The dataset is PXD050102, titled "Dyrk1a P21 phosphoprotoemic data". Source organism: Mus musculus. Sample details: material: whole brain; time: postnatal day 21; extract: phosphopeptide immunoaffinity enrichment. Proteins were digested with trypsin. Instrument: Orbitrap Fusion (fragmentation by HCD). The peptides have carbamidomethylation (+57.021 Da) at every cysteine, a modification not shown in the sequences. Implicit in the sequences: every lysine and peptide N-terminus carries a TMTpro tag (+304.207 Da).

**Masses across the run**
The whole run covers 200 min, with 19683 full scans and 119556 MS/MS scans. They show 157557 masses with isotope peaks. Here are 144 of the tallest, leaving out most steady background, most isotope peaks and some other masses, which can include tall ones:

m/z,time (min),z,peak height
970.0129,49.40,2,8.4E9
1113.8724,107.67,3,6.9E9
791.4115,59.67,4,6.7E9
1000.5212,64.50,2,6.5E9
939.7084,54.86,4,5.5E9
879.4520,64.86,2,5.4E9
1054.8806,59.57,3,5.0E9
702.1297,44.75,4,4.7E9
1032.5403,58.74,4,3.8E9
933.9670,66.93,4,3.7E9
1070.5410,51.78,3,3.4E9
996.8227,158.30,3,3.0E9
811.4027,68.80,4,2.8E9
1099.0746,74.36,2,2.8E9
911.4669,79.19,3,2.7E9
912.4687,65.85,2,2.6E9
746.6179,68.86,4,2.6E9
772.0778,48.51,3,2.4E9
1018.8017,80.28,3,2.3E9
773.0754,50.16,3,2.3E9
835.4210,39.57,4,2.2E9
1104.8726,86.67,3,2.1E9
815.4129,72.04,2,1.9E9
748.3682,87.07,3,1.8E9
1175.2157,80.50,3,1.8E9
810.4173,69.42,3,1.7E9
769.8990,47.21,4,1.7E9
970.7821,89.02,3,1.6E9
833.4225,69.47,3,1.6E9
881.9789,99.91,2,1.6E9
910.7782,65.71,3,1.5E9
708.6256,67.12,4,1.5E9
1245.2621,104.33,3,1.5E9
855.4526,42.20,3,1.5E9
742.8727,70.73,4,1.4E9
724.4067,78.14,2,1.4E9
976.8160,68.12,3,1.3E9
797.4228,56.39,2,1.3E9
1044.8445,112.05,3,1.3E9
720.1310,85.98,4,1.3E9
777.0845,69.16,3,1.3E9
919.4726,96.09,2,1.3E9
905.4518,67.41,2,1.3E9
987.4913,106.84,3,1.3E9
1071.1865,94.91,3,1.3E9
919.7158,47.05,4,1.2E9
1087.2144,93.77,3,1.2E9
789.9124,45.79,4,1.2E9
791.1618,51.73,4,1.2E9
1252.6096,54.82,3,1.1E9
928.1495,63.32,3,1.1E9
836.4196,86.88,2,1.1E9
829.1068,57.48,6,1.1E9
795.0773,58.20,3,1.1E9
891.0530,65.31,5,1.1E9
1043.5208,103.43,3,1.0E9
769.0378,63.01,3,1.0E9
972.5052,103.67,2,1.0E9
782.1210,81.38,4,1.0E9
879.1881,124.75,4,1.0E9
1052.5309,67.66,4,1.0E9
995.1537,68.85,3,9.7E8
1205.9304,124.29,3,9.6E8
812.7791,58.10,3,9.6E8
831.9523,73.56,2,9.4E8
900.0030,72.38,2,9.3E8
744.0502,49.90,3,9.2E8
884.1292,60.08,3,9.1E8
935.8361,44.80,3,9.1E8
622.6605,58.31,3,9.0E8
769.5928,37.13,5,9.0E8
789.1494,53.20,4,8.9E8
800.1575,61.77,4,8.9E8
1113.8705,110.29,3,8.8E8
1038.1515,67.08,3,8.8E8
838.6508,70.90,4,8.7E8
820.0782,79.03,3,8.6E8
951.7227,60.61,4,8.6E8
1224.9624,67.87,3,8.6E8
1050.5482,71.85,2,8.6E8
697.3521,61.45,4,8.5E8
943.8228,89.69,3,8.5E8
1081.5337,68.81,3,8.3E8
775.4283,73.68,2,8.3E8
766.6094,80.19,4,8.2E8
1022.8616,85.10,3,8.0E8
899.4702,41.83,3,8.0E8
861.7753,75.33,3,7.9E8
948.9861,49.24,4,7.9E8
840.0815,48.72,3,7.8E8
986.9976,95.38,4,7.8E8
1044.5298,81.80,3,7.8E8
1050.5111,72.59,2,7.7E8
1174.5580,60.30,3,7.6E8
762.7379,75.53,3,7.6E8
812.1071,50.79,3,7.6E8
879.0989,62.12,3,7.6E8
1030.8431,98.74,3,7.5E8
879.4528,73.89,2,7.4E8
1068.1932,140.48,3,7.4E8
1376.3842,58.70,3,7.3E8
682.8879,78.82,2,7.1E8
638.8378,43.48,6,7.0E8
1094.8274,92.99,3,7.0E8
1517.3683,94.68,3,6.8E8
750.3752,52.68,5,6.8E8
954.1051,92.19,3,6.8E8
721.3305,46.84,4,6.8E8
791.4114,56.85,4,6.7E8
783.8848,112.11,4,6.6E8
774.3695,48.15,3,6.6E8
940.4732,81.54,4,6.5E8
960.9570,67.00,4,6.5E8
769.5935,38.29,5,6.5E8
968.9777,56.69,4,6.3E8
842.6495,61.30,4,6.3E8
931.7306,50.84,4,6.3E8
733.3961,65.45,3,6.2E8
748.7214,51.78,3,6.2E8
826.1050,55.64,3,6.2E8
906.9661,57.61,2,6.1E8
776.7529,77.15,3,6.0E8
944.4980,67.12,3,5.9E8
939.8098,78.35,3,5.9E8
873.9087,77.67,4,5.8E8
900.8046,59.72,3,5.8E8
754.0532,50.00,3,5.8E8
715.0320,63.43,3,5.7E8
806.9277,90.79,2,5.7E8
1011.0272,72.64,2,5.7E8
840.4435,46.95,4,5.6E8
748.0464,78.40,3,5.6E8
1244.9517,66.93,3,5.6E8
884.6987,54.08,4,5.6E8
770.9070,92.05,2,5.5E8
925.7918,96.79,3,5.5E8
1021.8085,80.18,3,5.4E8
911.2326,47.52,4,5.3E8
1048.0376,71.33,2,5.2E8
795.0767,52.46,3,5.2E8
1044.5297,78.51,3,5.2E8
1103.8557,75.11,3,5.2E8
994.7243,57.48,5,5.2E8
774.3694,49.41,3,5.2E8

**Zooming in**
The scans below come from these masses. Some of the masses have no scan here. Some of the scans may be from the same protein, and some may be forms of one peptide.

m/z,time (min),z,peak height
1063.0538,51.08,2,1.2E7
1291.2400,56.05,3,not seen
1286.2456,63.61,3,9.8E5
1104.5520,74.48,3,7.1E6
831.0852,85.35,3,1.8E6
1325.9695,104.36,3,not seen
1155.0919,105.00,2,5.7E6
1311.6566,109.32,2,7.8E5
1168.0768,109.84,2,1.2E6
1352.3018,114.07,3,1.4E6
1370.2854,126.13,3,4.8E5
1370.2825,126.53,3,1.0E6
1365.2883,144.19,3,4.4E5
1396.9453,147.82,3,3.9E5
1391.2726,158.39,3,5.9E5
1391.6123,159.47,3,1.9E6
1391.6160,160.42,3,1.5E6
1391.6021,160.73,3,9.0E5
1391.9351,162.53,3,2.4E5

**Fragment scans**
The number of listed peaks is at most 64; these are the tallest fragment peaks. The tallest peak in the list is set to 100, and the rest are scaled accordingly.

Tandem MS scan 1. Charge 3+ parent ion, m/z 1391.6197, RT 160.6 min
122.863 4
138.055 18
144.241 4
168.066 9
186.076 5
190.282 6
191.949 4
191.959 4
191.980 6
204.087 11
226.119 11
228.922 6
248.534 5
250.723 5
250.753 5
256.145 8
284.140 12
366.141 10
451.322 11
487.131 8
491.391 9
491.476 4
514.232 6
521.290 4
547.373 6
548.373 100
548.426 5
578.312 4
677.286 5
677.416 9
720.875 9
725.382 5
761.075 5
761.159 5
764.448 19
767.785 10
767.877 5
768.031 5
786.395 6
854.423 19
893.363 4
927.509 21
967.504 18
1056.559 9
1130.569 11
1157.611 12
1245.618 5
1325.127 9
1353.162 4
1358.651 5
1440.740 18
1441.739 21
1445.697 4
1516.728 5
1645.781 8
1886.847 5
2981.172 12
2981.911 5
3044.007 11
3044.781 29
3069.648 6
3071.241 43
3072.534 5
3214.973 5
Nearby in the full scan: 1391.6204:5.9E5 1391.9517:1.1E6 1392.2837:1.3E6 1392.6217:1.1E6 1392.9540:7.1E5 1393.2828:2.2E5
Peak annotations: [(451.322, "y1"), (548.373, "y2"), (677.416, "y3"), (764.448, "y4"), (927.509, "y5"), (1056.559, "y6"), (1157.611, "y7"), (1440.740, "y9"), (720.875, "y9²⁺"), (786.395, "y10²⁺"), (521.290, "b2"), (578.312, "b3"), (725.382, "b4"), (854.423, "b5"), (967.504, "b6"), (1130.569, "b7"), (1358.651, "b9"), (1445.697, "b10"), (1516.728, "b11"), (226.119, "internal PQ"), (256.145, "internal PW-CO"), (284.140, "internal PW"), (514.232, "internal PWTE"), (1441.739, "y9 13C")]
Peptide: SEGFELYNNSAQNGS(ph)PES(ph)PQMPWTEYSEPK with an M+1 precursor
Confidence: low
Alternatives: SEGFELYNNSAQN(deam)GS(ph)PES(ph)PQMPWTEYSEPK (very low); SEGFELYNNSAQ(deam)NGS(ph)PES(ph)PQMPWTEYSEPK (very low)
The extra dalton could be deamidation or an isotope peak.

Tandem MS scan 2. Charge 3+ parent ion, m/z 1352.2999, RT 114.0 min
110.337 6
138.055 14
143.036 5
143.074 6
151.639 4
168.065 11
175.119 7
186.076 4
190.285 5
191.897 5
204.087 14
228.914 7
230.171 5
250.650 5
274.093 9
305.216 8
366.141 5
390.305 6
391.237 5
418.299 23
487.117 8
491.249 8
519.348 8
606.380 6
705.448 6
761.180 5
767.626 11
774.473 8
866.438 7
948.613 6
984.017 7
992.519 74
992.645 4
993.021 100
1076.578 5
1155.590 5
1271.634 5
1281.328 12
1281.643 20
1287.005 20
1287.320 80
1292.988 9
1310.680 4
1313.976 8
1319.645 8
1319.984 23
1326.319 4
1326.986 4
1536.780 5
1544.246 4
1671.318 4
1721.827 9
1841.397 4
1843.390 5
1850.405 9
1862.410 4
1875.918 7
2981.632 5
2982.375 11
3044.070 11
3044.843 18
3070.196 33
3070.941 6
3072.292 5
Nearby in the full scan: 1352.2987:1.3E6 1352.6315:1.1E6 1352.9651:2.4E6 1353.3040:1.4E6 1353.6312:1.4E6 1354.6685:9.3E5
Peak annotations: [(175.119, "y1"), (866.438, "y7"), (1076.578, "y9"), (1310.680, "y11"), (1536.780, "y13"), (992.519, "y17²⁺"), (418.299, "b1"), (519.348, "b2"), (606.380, "b3"), (705.448, "b4"), (1155.590, "y20-H3PO4²⁺"), (774.473, "b5-H3PO4"), (1841.397, "b30-H3PO4²⁺"), (390.305, "a1"), (1319.645, "p-H3PO4³⁺"), (305.216, "cleaved tag"), (993.021, "y17²⁺ 13C"), (1319.984, "p-H3PO4³⁺ 13C")]
Peptide: ITSVS(ph)TGNLCTEEQS(ph)PPPRPEAYPIPTQTYTR
Confidence: moderate
Alternatives: ITSVST(ph)GNLCTEEQS(ph)PPPRPEAYPIPTQTYTR (very low)
Localization is not certain.

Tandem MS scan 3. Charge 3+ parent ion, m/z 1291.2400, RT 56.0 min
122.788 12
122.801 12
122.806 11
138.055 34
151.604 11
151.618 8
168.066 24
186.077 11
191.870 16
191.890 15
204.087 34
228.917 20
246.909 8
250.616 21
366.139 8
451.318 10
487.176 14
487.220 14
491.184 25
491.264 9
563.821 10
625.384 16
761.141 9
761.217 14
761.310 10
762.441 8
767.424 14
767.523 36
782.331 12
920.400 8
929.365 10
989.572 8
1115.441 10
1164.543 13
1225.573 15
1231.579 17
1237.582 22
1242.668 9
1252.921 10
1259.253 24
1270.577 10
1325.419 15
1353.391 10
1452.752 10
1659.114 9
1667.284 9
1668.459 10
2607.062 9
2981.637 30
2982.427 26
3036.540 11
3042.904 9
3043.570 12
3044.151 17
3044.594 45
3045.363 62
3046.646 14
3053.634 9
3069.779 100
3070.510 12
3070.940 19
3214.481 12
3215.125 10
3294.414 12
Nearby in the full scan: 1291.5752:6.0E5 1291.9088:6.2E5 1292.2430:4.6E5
Peak annotations: [(451.318, "y1"), (625.384, "y3"), (762.441, "y4"), (989.572, "y6"), (563.821, "y7²⁺"), (782.331, "b4"), (929.365, "b5"), (1115.441, "b6"), (1452.752, "y10-H3PO4")]
Peptide: CDSDM(ox)WINQSSSVESSTSS(ph)QEHLNHSSK
Confidence: low
Alternatives: CDSDM(ox)WINQS(ph)SSVESSTSSQEHLNHSSK (very low); CDSDM(ox)WINQSS(ph)SVESSTSSQEHLNHSSK (very low); CDSDM(ox)WINQSSS(ph)VESSTSSQEHLNHSSK (very low)
Localization is not certain.

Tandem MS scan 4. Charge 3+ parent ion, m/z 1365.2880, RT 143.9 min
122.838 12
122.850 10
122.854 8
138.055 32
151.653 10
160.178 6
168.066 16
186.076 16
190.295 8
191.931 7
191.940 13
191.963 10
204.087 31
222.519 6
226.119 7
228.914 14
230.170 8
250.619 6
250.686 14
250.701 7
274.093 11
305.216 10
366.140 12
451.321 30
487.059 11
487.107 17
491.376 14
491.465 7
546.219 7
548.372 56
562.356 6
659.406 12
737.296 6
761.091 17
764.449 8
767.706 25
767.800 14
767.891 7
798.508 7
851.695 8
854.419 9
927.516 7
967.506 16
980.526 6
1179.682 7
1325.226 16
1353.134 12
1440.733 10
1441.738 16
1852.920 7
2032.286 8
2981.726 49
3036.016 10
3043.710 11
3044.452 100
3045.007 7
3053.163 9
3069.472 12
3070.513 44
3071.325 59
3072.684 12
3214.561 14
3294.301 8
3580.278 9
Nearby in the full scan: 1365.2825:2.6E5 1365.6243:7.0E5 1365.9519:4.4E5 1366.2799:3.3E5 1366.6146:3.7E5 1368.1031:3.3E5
Peak annotations: [(451.321, "y1"), (548.372, "y2"), (764.449, "y4"), (927.516, "y5"), (1440.733, "y9"), (854.419, "b5"), (967.506, "b6"), (659.406, "y3-H2O"), (305.216, "cleaved tag"), (1441.738, "y9 13C")]
Peptide: SEGFELY(ph)NNSAQN(deam)GSPESPQMPWTEYSEPK with an M+1 precursor
Confidence: very low
Alternatives: SEGFELY(ph)NNSAQNGSPESPQMPWTEYSEPK with an M+2 precursor (very low); SEGFELYNNSAQNGS(ph)PESPQMPWTEYSEPK with an M+2 precursor (very low); SEGFELYNNSAQNGSPES(ph)PQMPWTEYSEPK with an M+2 precursor (very low)

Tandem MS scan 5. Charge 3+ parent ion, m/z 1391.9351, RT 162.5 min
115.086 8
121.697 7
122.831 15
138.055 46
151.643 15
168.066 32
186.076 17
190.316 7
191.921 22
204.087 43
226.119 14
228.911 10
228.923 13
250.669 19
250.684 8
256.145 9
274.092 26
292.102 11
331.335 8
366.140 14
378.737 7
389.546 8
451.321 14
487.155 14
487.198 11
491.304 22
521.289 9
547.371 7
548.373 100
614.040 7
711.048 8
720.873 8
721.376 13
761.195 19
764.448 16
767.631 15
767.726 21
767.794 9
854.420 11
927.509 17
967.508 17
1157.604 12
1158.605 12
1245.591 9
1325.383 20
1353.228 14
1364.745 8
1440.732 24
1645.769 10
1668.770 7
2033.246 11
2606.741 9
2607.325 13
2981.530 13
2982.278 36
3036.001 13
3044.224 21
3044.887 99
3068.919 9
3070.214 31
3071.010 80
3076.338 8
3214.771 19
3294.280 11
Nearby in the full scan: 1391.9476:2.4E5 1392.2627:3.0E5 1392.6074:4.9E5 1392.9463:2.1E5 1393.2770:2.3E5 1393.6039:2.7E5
Peak annotations: [(451.321, "y1"), (548.373, "y2"), (764.448, "y4"), (927.509, "y5"), (1157.604, "y7"), (1440.732, "y9"), (720.873, "y9²⁺"), (521.289, "b2"), (854.420, "b5"), (967.508, "b6"), (721.376, "y9²⁺ 13C"), (1158.605, "y7 13C")]
Peptide: SEGFELY(ph)NNS(ph)AQN(deam)GSPESPQMPWTEYSEPK with an M+1 precursor
Confidence: very low
Alternatives: SEGFELYNNSAQNGS(ph)PES(ph)PQMPWTEYSEPK with an M+2 precursor (very low); SEGFELY(ph)NNSAQNGSPES(ph)PQMPWTEYSEPK with an M+2 precursor (very low); SEGFELY(ph)NNSAQNGS(ph)PESPQMPWTEYSEPK with an M+2 precursor (very low)

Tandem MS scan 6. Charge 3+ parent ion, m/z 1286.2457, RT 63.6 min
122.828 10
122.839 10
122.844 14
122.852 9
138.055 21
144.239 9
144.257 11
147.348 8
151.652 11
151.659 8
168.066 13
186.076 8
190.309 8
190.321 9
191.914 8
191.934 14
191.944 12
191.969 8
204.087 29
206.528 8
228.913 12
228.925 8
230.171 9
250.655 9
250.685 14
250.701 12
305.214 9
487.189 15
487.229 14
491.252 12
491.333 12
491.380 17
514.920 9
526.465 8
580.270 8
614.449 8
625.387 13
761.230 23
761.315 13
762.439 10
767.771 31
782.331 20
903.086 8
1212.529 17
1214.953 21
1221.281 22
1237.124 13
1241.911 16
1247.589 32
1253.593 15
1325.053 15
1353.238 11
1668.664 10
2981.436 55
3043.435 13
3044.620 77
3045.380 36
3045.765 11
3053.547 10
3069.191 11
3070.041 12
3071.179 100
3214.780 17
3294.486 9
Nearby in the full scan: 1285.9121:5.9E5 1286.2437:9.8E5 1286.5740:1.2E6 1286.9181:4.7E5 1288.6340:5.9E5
Peak annotations: [(625.387, "y3"), (762.439, "y4"), (580.270, "b2"), (782.331, "b4"), (1212.529, "b7"), (305.214, "cleaved tag")]
Peptide: CDSDMWINQS(ph)SSVESSTSSQEHLNHSSK with an M+1 precursor
Confidence: very low
Alternatives: CDSDMWINQSS(ph)SVESSTSSQEHLNHSSK with an M+1 precursor (very low); CDSDMWINQSSS(ph)VESSTSSQEHLNHSSK with an M+1 precursor (very low); CDSDMWINQSSSVES(ph)STSSQEHLNHSSK with an M+1 precursor (very low)
Localization is not certain.

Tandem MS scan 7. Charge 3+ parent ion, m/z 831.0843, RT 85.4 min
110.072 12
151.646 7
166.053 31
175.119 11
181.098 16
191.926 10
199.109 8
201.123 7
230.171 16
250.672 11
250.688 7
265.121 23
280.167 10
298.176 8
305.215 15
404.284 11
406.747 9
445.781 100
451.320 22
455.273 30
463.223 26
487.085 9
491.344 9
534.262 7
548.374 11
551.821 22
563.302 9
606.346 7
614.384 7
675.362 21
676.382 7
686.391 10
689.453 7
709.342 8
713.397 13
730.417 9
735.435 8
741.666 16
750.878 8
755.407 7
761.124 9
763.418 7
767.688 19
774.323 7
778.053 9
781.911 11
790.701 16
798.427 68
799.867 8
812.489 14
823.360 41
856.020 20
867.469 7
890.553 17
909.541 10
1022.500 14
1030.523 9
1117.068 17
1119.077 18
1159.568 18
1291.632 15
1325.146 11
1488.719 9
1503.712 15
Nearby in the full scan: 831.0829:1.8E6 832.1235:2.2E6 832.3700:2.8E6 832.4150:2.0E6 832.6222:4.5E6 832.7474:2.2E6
Peak annotations: [(175.119, "y1"), (890.553, "y4"), (445.781, "y4²⁺"), (551.821, "y6²⁺"), (563.302, "b2"), (676.382, "b3"), (763.418, "b4"), (1022.500, "b7"), (686.391, "y9-H3PO4²⁺"), (1291.632, "b10-H3PO4"), (1503.712, "b12-H3PO4"), (798.427, "p-H3PO4³⁺"), (305.215, "cleaved tag")]
Peptide: EELSSGDSLS(ph)PDPWKR
Confidence: moderate
Alternatives: EELSSGDS(ph)LSPDPWKR (very low)
Localization is not certain.

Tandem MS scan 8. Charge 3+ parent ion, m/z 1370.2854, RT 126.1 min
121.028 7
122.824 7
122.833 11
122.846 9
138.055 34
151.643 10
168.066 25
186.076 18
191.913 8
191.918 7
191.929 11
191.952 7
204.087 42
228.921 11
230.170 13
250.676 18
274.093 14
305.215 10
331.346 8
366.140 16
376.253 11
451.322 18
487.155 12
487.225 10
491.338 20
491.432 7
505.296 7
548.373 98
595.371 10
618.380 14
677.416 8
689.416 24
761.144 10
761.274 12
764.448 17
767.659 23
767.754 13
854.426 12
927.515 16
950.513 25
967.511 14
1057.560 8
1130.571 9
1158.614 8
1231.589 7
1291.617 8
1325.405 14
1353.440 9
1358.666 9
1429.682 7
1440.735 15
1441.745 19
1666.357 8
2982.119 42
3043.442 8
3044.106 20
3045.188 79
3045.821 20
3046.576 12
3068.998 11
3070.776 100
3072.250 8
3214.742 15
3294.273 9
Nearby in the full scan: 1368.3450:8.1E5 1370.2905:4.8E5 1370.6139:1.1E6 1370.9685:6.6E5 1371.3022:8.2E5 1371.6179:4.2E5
Peak annotations: [(451.322, "y1"), (548.373, "y2"), (677.416, "y3"), (764.448, "y4"), (927.515, "y5"), (1440.735, "y9"), (854.426, "b5"), (967.511, "b6"), (1130.571, "b7"), (1358.666, "b9"), (305.215, "cleaved tag"), (1441.745, "y9 13C")]
Peptide: SEGFELYNNSAQNGS(ph)PESPQM(ox)PWTEYSEPK with an M+1 precursor
Confidence: very low
Alternatives: SEGFELYNNSAQNGSPES(ph)PQM(ox)PWTEYSEPK with an M+1 precursor (very low); SEGFELYNNS(ph)AQN(deam)GSPESPQM(ox)PWTEYSEPK (very low); SEGFELYNNS(ph)AQNGSPESPQM(ox)PWTEYSEPK with an M+1 precursor (very low)

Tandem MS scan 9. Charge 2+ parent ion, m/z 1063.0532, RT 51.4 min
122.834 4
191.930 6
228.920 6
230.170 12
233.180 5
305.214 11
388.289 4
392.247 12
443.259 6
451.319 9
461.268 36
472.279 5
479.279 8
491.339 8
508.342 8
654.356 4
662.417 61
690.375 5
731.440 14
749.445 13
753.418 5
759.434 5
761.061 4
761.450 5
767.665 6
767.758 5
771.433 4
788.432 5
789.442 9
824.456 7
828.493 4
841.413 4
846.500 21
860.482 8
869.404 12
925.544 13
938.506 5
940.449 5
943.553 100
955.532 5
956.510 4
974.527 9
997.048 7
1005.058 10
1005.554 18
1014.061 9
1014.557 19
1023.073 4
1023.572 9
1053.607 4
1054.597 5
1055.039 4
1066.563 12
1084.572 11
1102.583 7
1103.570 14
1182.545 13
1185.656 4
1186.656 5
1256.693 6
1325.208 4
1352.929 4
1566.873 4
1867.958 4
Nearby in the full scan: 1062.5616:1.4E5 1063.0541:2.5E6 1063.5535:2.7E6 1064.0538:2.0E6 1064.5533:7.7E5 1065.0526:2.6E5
Peak annotations: [(451.319, "y1"), (508.342, "y2"), (662.417, "y4"), (749.445, "y5"), (846.500, "y6"), (943.553, "y7"), (472.279, "y7²⁺"), (1185.656, "y9"), (1256.693, "y10"), (1566.873, "y13"), (392.247, "b1"), (869.404, "b5"), (940.449, "b6"), (1182.545, "b8"), (731.440, "y5-H2O"), (828.493, "y6-H2O"), (925.544, "y7-H2O"), (1053.607, "y8-H2O"), (1054.597, "y8-NH3"), (461.268, "b2-H3PO4"), (771.433, "b5-H3PO4"), (956.510, "b7-H3PO4"), (1084.572, "b8-H3PO4"), (841.413, "a5"), (1014.061, "p-H3PO4²⁺"), (305.214, "cleaved tag"), (1014.557, "p-H3PO4²⁺ 13C"), (1186.656, "y9 13C")]
Peptide: SS(ph)PNVANQPPSPGGK
Confidence: very high

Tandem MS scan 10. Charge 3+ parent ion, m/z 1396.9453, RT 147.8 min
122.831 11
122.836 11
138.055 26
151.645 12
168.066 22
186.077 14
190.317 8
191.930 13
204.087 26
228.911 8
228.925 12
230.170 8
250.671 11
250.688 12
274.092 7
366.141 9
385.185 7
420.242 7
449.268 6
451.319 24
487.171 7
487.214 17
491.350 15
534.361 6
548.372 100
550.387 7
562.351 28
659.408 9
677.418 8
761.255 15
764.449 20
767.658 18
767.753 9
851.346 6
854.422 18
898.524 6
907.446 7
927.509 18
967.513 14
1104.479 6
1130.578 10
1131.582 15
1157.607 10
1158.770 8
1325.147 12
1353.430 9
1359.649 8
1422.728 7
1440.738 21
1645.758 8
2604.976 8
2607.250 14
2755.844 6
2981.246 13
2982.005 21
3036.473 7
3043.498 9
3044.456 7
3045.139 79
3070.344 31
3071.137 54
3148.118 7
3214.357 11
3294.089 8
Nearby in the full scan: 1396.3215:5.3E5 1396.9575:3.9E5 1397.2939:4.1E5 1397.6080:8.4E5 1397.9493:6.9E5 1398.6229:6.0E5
Peak annotations: [(451.319, "y1"), (548.372, "y2"), (677.418, "y3"), (764.449, "y4"), (927.509, "y5"), (1157.607, "y7"), (1440.738, "y9"), (854.422, "b5"), (967.513, "b6"), (1130.578, "b7"), (1359.649, "b9"), (659.408, "y3-H2O"), (1422.728, "y9-H2O")]
Peptide: SEGFELYNN(deam)S(ph)AQNGS(ph)PESPQM(ox)PWTEYSEPK
Confidence: very low
Alternatives: SEGFELYNNSAQNGS(ph)PES(ph)PQM(ox)PWTEYSEPK with an M+1 precursor (very low); SEGFELYN(deam)NS(ph)AQNGS(ph)PESPQM(ox)PWTEYSEPK (very low); SEGFELYNNS(ph)AQNGS(ph)PESPQM(ox)PWTEYSEPK with an M+1 precursor (very low)

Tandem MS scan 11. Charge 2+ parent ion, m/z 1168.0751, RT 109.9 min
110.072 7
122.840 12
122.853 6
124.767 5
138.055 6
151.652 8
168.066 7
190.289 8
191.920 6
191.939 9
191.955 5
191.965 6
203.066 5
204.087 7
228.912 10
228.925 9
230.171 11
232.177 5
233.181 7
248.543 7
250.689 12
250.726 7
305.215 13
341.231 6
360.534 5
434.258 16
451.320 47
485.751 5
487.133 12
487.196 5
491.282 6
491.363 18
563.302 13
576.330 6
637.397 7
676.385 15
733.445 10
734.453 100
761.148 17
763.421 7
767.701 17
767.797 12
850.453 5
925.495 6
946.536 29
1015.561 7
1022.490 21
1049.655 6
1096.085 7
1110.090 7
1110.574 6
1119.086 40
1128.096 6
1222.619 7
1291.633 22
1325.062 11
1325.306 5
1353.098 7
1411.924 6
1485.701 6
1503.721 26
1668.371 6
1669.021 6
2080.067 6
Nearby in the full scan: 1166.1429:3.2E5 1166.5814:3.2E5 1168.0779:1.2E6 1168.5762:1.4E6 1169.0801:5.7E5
Peak annotations: [(451.320, "y1"), (637.397, "y2"), (734.453, "y3"), (946.536, "y5"), (1485.701, "y10"), (434.258, "b1"), (563.302, "b2"), (676.385, "b3"), (763.421, "b4"), (850.453, "b5"), (1022.490, "b7"), (1222.619, "b9"), (1015.561, "y6-H3PO4"), (1291.633, "b10-H3PO4"), (1503.721, "b12-H3PO4"), (1119.086, "p-H3PO4²⁺"), (203.066, "internal DS"), (305.215, "cleaved tag")]
Peptide: EELSSGDSLS(ph)PDPWK
Confidence: very high

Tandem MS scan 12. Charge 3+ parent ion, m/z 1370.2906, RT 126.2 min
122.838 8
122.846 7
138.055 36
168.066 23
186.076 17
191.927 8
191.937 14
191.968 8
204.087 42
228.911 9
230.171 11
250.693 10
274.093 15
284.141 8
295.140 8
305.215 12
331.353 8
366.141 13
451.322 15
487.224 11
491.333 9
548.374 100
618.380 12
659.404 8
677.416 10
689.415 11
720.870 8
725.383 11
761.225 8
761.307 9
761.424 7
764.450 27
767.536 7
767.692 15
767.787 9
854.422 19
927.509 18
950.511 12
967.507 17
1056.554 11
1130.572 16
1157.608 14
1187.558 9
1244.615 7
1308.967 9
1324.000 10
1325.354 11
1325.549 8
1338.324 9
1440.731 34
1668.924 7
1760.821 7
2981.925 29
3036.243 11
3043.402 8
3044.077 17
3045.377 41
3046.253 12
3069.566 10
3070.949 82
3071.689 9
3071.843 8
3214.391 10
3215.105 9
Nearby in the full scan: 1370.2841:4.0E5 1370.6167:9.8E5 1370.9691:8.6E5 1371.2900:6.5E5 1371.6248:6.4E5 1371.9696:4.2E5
Peak annotations: [(451.322, "y1"), (548.374, "y2"), (677.416, "y3"), (764.450, "y4"), (927.509, "y5"), (1056.554, "y6"), (1157.608, "y7"), (1440.731, "y9"), (720.870, "y9²⁺"), (725.383, "b4"), (854.422, "b5"), (967.507, "b6"), (1130.572, "b7"), (1244.615, "b8"), (659.404, "y3-H2O"), (3043.402, "y24-H3PO4"), (305.215, "cleaved tag")]
Peptide: SEGFELYNNSAQNGS(ph)PESPQM(ox)PWTEYSEPK with an M+1 precursor
Confidence: very low
Alternatives: SEGFELYNNSAQNGSPES(ph)PQM(ox)PWTEYSEPK with an M+1 precursor (very low); SEGFELYNNS(ph)AQNGSPESPQM(ox)PWTEYSEPK with an M+1 precursor (very low); SEGFELYNNS(ph)AQN(deam)GSPESPQM(ox)PWTEYSEPK (very low)

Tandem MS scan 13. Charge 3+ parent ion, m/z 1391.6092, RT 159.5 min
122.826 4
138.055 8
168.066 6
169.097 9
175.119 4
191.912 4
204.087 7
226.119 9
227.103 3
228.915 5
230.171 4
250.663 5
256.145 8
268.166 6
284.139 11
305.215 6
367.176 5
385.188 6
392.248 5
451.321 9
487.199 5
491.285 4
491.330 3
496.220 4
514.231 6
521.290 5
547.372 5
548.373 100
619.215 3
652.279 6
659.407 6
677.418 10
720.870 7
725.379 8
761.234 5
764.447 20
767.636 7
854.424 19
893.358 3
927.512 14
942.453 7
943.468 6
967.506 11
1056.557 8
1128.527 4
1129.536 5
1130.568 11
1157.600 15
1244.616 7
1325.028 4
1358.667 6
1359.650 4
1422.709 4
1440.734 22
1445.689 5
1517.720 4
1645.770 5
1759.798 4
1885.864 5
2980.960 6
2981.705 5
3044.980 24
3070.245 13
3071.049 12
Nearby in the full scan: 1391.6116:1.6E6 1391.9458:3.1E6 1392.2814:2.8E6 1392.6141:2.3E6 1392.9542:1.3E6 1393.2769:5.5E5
Peak annotations: [(451.321, "y1"), (548.373, "y2"), (677.418, "y3"), (764.447, "y4"), (927.512, "y5"), (1056.557, "y6"), (1157.600, "y7"), (1440.734, "y9"), (720.870, "y9²⁺"), (392.248, "b1"), (521.290, "b2"), (725.379, "b4"), (854.424, "b5"), (967.506, "b6"), (1130.568, "b7"), (1244.616, "b8"), (1358.667, "b9"), (1445.689, "b10"), (1759.798, "b13"), (659.407, "y3-H2O"), (1885.864, "b15-H3PO4"), (226.119, "internal PQ"), (227.103, "internal PE"), (256.145, "internal PW-CO"), (284.139, "internal PW"), (367.176, "internal PWT-H2O"), (385.188, "internal PWT"), (514.231, "internal PWTE"), (619.215, "internal PES(ph)PQ"), (305.215, "cleaved tag")]
Peptide: SEGFELYNNSAQN(deam)GS(ph)PES(ph)PQMPWTEYSEPK
Confidence: low
Alternatives: SEGFELYNNSAQ(deam)NGS(ph)PES(ph)PQMPWTEYSEPK (very low); SEGFELYNN(deam)SAQNGS(ph)PES(ph)PQMPWTEYSEPK (very low)

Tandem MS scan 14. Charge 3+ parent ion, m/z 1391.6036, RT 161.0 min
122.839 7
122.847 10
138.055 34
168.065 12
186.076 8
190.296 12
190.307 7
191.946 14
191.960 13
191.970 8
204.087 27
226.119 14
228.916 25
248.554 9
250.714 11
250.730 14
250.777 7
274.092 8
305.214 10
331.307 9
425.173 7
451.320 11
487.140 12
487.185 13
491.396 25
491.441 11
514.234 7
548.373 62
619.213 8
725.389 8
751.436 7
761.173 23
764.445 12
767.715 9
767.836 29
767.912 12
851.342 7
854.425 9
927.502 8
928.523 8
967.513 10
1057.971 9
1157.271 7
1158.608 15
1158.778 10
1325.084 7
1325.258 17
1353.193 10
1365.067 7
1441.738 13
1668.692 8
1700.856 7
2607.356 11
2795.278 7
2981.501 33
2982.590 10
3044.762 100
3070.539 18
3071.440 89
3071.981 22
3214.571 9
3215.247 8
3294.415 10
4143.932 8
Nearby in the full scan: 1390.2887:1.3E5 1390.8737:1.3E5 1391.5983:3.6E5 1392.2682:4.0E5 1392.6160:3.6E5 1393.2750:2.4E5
Peak annotations: [(451.320, "y1"), (548.373, "y2"), (764.445, "y4"), (927.502, "y5"), (725.389, "b4"), (854.425, "b5"), (967.513, "b6"), (305.214, "cleaved tag")]
Peptide: SEGFELYNNSAQNGS(ph)PES(ph)PQMPWTEYSEPK with an M+1 precursor
Confidence: very low
Alternatives: SEGFELY(ph)NNS(ph)AQN(deam)GSPESPQMPWTEYSEPK (very low); SEGFELY(ph)NNSAQNGS(ph)PESPQMPWTEYSEPK with an M+1 precursor (very low); SEGFELY(ph)NNSAQNGSPES(ph)PQMPWTEYSEPK with an M+1 precursor (very low)

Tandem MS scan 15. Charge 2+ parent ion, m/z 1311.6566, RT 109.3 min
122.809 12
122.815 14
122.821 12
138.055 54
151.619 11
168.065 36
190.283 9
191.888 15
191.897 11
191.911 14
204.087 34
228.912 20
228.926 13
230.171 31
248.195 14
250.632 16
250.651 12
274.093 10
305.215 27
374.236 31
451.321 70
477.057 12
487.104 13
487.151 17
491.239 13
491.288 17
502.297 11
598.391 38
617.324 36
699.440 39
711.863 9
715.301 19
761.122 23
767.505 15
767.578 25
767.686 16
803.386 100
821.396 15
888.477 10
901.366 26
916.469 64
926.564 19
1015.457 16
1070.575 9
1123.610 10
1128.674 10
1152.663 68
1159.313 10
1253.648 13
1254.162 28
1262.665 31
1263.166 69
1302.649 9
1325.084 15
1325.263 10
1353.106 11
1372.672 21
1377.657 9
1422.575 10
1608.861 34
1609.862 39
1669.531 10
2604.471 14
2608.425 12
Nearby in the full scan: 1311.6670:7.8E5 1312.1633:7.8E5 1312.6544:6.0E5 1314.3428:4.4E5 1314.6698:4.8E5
Peak annotations: [(451.321, "y1"), (598.391, "y2"), (699.440, "y3"), (926.564, "y5"), (1152.663, "y7"), (1608.861, "y13"), (715.301, "b3"), (901.366, "b5"), (502.297, "b2-H3PO4"), (617.324, "b3-H3PO4"), (803.386, "b5-H3PO4"), (916.469, "b6-H3PO4"), (1372.672, "b12-H3PO4"), (1262.665, "p-H3PO4²⁺"), (1302.649, "p-H2O²⁺"), (305.215, "cleaved tag"), (1263.166, "p-H3PO4²⁺ 13C"), (1609.862, "y13 13C")]
Peptide: S(ph)QDADLPGSSGAPENLTFK
Confidence: very high

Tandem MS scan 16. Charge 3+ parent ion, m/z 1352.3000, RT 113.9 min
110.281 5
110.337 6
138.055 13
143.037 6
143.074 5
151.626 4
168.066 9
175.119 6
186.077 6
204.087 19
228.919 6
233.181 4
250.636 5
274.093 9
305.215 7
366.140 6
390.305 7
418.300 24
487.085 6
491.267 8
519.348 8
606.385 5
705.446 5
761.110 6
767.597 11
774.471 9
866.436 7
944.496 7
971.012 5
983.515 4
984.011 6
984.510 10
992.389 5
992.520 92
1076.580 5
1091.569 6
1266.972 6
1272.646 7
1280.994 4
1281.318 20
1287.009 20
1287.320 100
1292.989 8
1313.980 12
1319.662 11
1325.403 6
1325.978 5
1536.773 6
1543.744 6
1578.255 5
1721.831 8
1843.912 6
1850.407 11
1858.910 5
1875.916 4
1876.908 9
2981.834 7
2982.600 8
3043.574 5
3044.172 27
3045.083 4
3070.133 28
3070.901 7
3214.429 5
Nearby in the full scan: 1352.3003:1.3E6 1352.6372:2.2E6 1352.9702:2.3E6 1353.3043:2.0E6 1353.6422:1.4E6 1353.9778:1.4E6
Peak annotations: [(175.119, "y1"), (866.436, "y7"), (1076.580, "y9"), (1536.773, "y13"), (992.520, "y17²⁺"), (418.300, "b1"), (519.348, "b2"), (606.385, "b3"), (705.446, "b4"), (983.515, "y17-H2O²⁺"), (984.011, "y17-NH3²⁺"), (774.471, "b5-H3PO4"), (390.305, "a1"), (305.215, "cleaved tag"), (984.510, "y17-NH3²⁺ 13C")]
Peptide: ITSVS(ph)TGNLCTEEQS(ph)PPPRPEAYPIPTQTYTR
Confidence: low
Alternatives: ITSVST(ph)GNLCTEEQS(ph)PPPRPEAYPIPTQTYTR (very low)
Localization is not certain.

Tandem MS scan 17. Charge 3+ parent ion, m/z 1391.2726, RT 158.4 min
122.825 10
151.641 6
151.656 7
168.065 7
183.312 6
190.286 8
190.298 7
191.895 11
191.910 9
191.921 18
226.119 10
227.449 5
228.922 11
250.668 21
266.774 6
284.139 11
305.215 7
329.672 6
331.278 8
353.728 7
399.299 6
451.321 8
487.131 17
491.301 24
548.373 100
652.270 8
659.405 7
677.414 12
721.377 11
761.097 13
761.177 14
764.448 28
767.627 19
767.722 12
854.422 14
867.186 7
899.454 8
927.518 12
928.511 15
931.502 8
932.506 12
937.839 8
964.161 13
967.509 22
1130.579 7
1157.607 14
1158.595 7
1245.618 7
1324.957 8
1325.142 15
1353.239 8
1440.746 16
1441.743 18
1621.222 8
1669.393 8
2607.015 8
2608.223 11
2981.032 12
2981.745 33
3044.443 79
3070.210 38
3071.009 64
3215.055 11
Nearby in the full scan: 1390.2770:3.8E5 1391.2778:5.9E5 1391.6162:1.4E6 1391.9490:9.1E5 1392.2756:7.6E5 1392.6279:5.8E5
Peak annotations: [(451.321, "y1"), (548.373, "y2"), (677.414, "y3"), (764.448, "y4"), (927.518, "y5"), (1157.607, "y7"), (1440.746, "y9"), (854.422, "b5"), (967.509, "b6"), (1130.579, "b7"), (659.405, "y3-H2O"), (305.215, "cleaved tag"), (1441.743, "y9 13C")]
Peptide: SEGFELYNNSAQNGS(ph)PES(ph)PQMPWTEYSEPK
Confidence: low
Alternatives: SEGFELYNNS(ph)AQNGS(ph)PESPQMPWTEYSEPK (very low); SEGFELYNNS(ph)AQNGSPES(ph)PQMPWTEYSEPK (very low)
Localization is not certain.

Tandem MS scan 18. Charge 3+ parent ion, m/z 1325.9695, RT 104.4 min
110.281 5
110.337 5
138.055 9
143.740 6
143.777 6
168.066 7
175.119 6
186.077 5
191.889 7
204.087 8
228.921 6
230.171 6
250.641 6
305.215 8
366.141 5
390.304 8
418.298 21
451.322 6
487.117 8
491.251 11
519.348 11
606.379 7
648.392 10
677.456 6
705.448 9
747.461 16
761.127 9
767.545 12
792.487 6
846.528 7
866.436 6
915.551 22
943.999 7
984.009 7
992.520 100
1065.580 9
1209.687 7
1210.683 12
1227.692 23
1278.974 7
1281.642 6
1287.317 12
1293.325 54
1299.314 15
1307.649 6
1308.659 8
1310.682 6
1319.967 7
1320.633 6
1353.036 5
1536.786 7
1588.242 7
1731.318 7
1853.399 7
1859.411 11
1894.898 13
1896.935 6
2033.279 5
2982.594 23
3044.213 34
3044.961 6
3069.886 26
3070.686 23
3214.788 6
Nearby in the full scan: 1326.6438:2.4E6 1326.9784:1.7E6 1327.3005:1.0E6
Peak annotations: [(175.119, "y1"), (866.436, "y7"), (1310.682, "y11"), (1536.786, "y13"), (943.999, "y16²⁺"), (992.520, "y17²⁺"), (418.298, "b1"), (519.348, "b2"), (606.379, "b3"), (705.448, "b4"), (792.487, "b5"), (1065.580, "b8"), (984.009, "y17-NH3²⁺"), (1894.898, "b15-H3PO4"), (390.304, "a1"), (677.456, "a4"), (1293.325, "p-H3PO4³⁺"), (1319.967, "p-H2O³⁺"), (305.215, "cleaved tag")]
Peptide: ITSVSTGN(deam)LCT(ph)EEQSPPPRPEAYPIPTQTYTR
Confidence: low
Alternatives: ITSVSTGNLCTEEQS(ph)PPPRPEAYPIPTQTYTR with an M+1 precursor (very low); ITSVST(ph)GNLCTEEQSPPPRPEAYPIPTQTYTR with an M+1 precursor (very low)

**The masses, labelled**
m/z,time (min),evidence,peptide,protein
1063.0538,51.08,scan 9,SS(ph)PNVANQPPSPGGK,Afdn
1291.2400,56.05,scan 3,CDSDM(ox)WINQSSSVESSTSS(ph)QEHLNHSSK (only a guess),"Afdn, if the peptide is right"
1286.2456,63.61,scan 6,CDSDMWINQS(ph)SSVESSTSSQEHLNHSSK with an M+1 precursor (only a guess),"Afdn, if the peptide is right"
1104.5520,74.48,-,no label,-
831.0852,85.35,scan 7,EELSSGDSLS(ph)PDPWKR (site uncertain),Afdn
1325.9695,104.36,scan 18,ITSVSTGN(deam)LCT(ph)EEQSPPPRPEAYPIPTQTYTR (modification uncertain),Afdn
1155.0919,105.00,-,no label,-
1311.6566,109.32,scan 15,S(ph)QDADLPGSSGAPENLTFK,Afdn
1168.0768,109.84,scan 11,EELSSGDSLS(ph)PDPWK,Afdn
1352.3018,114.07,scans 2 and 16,ITSVS(ph)TGNLCTEEQS(ph)PPPRPEAYPIPTQTYTR (site uncertain),Afdn
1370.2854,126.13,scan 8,SEGFELYNNSAQNGS(ph)PESPQM(ox)PWTEYSEPK with an M+1 precursor (modification uncertain),Afdn
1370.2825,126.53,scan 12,SEGFELYNNSAQNGS(ph)PESPQM(ox)PWTEYSEPK with an M+1 precursor (modification uncertain),Afdn
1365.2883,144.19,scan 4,SEGFELY(ph)NNSAQN(deam)GSPESPQMPWTEYSEPK with an M+1 precursor (only a guess),"Afdn, if the peptide is right"
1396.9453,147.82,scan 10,SEGFELYNN(deam)S(ph)AQNGS(ph)PESPQM(ox)PWTEYSEPK (only a guess),"Afdn, if the peptide is right"
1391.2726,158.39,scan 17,SEGFELYNNSAQNGS(ph)PES(ph)PQMPWTEYSEPK (site uncertain),Afdn
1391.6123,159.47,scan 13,SEGFELYNNSAQN(deam)GS(ph)PES(ph)PQMPWTEYSEPK (uncertain),Afdn
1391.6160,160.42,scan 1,SEGFELYNNSAQNGS(ph)PES(ph)PQMPWTEYSEPK with an M+1 precursor (uncertain),Afdn
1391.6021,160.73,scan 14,SEGFELYNNSAQNGS(ph)PES(ph)PQMPWTEYSEPK with an M+1 precursor (only a guess),"Afdn, if the peptide is right"
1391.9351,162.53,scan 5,SEGFELY(ph)NNS(ph)AQN(deam)GSPESPQMPWTEYSEPK with an M+1 precursor (only a guess),"Afdn, if the peptide is right"

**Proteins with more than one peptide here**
- Scans 1, 2, 7, 8, 9, 11, 12, 13, 15, 17 and 18: 6 peptides of Afadin (Afdn, Q9QZQ1). These scans cover residues 1126-1155, 1172-1186, 1197-1228, 1501-1516 and 1770-1788 of its 1820 residues. Scans 3, 4, 5, 6, 10, 14 and 16 may belong here too.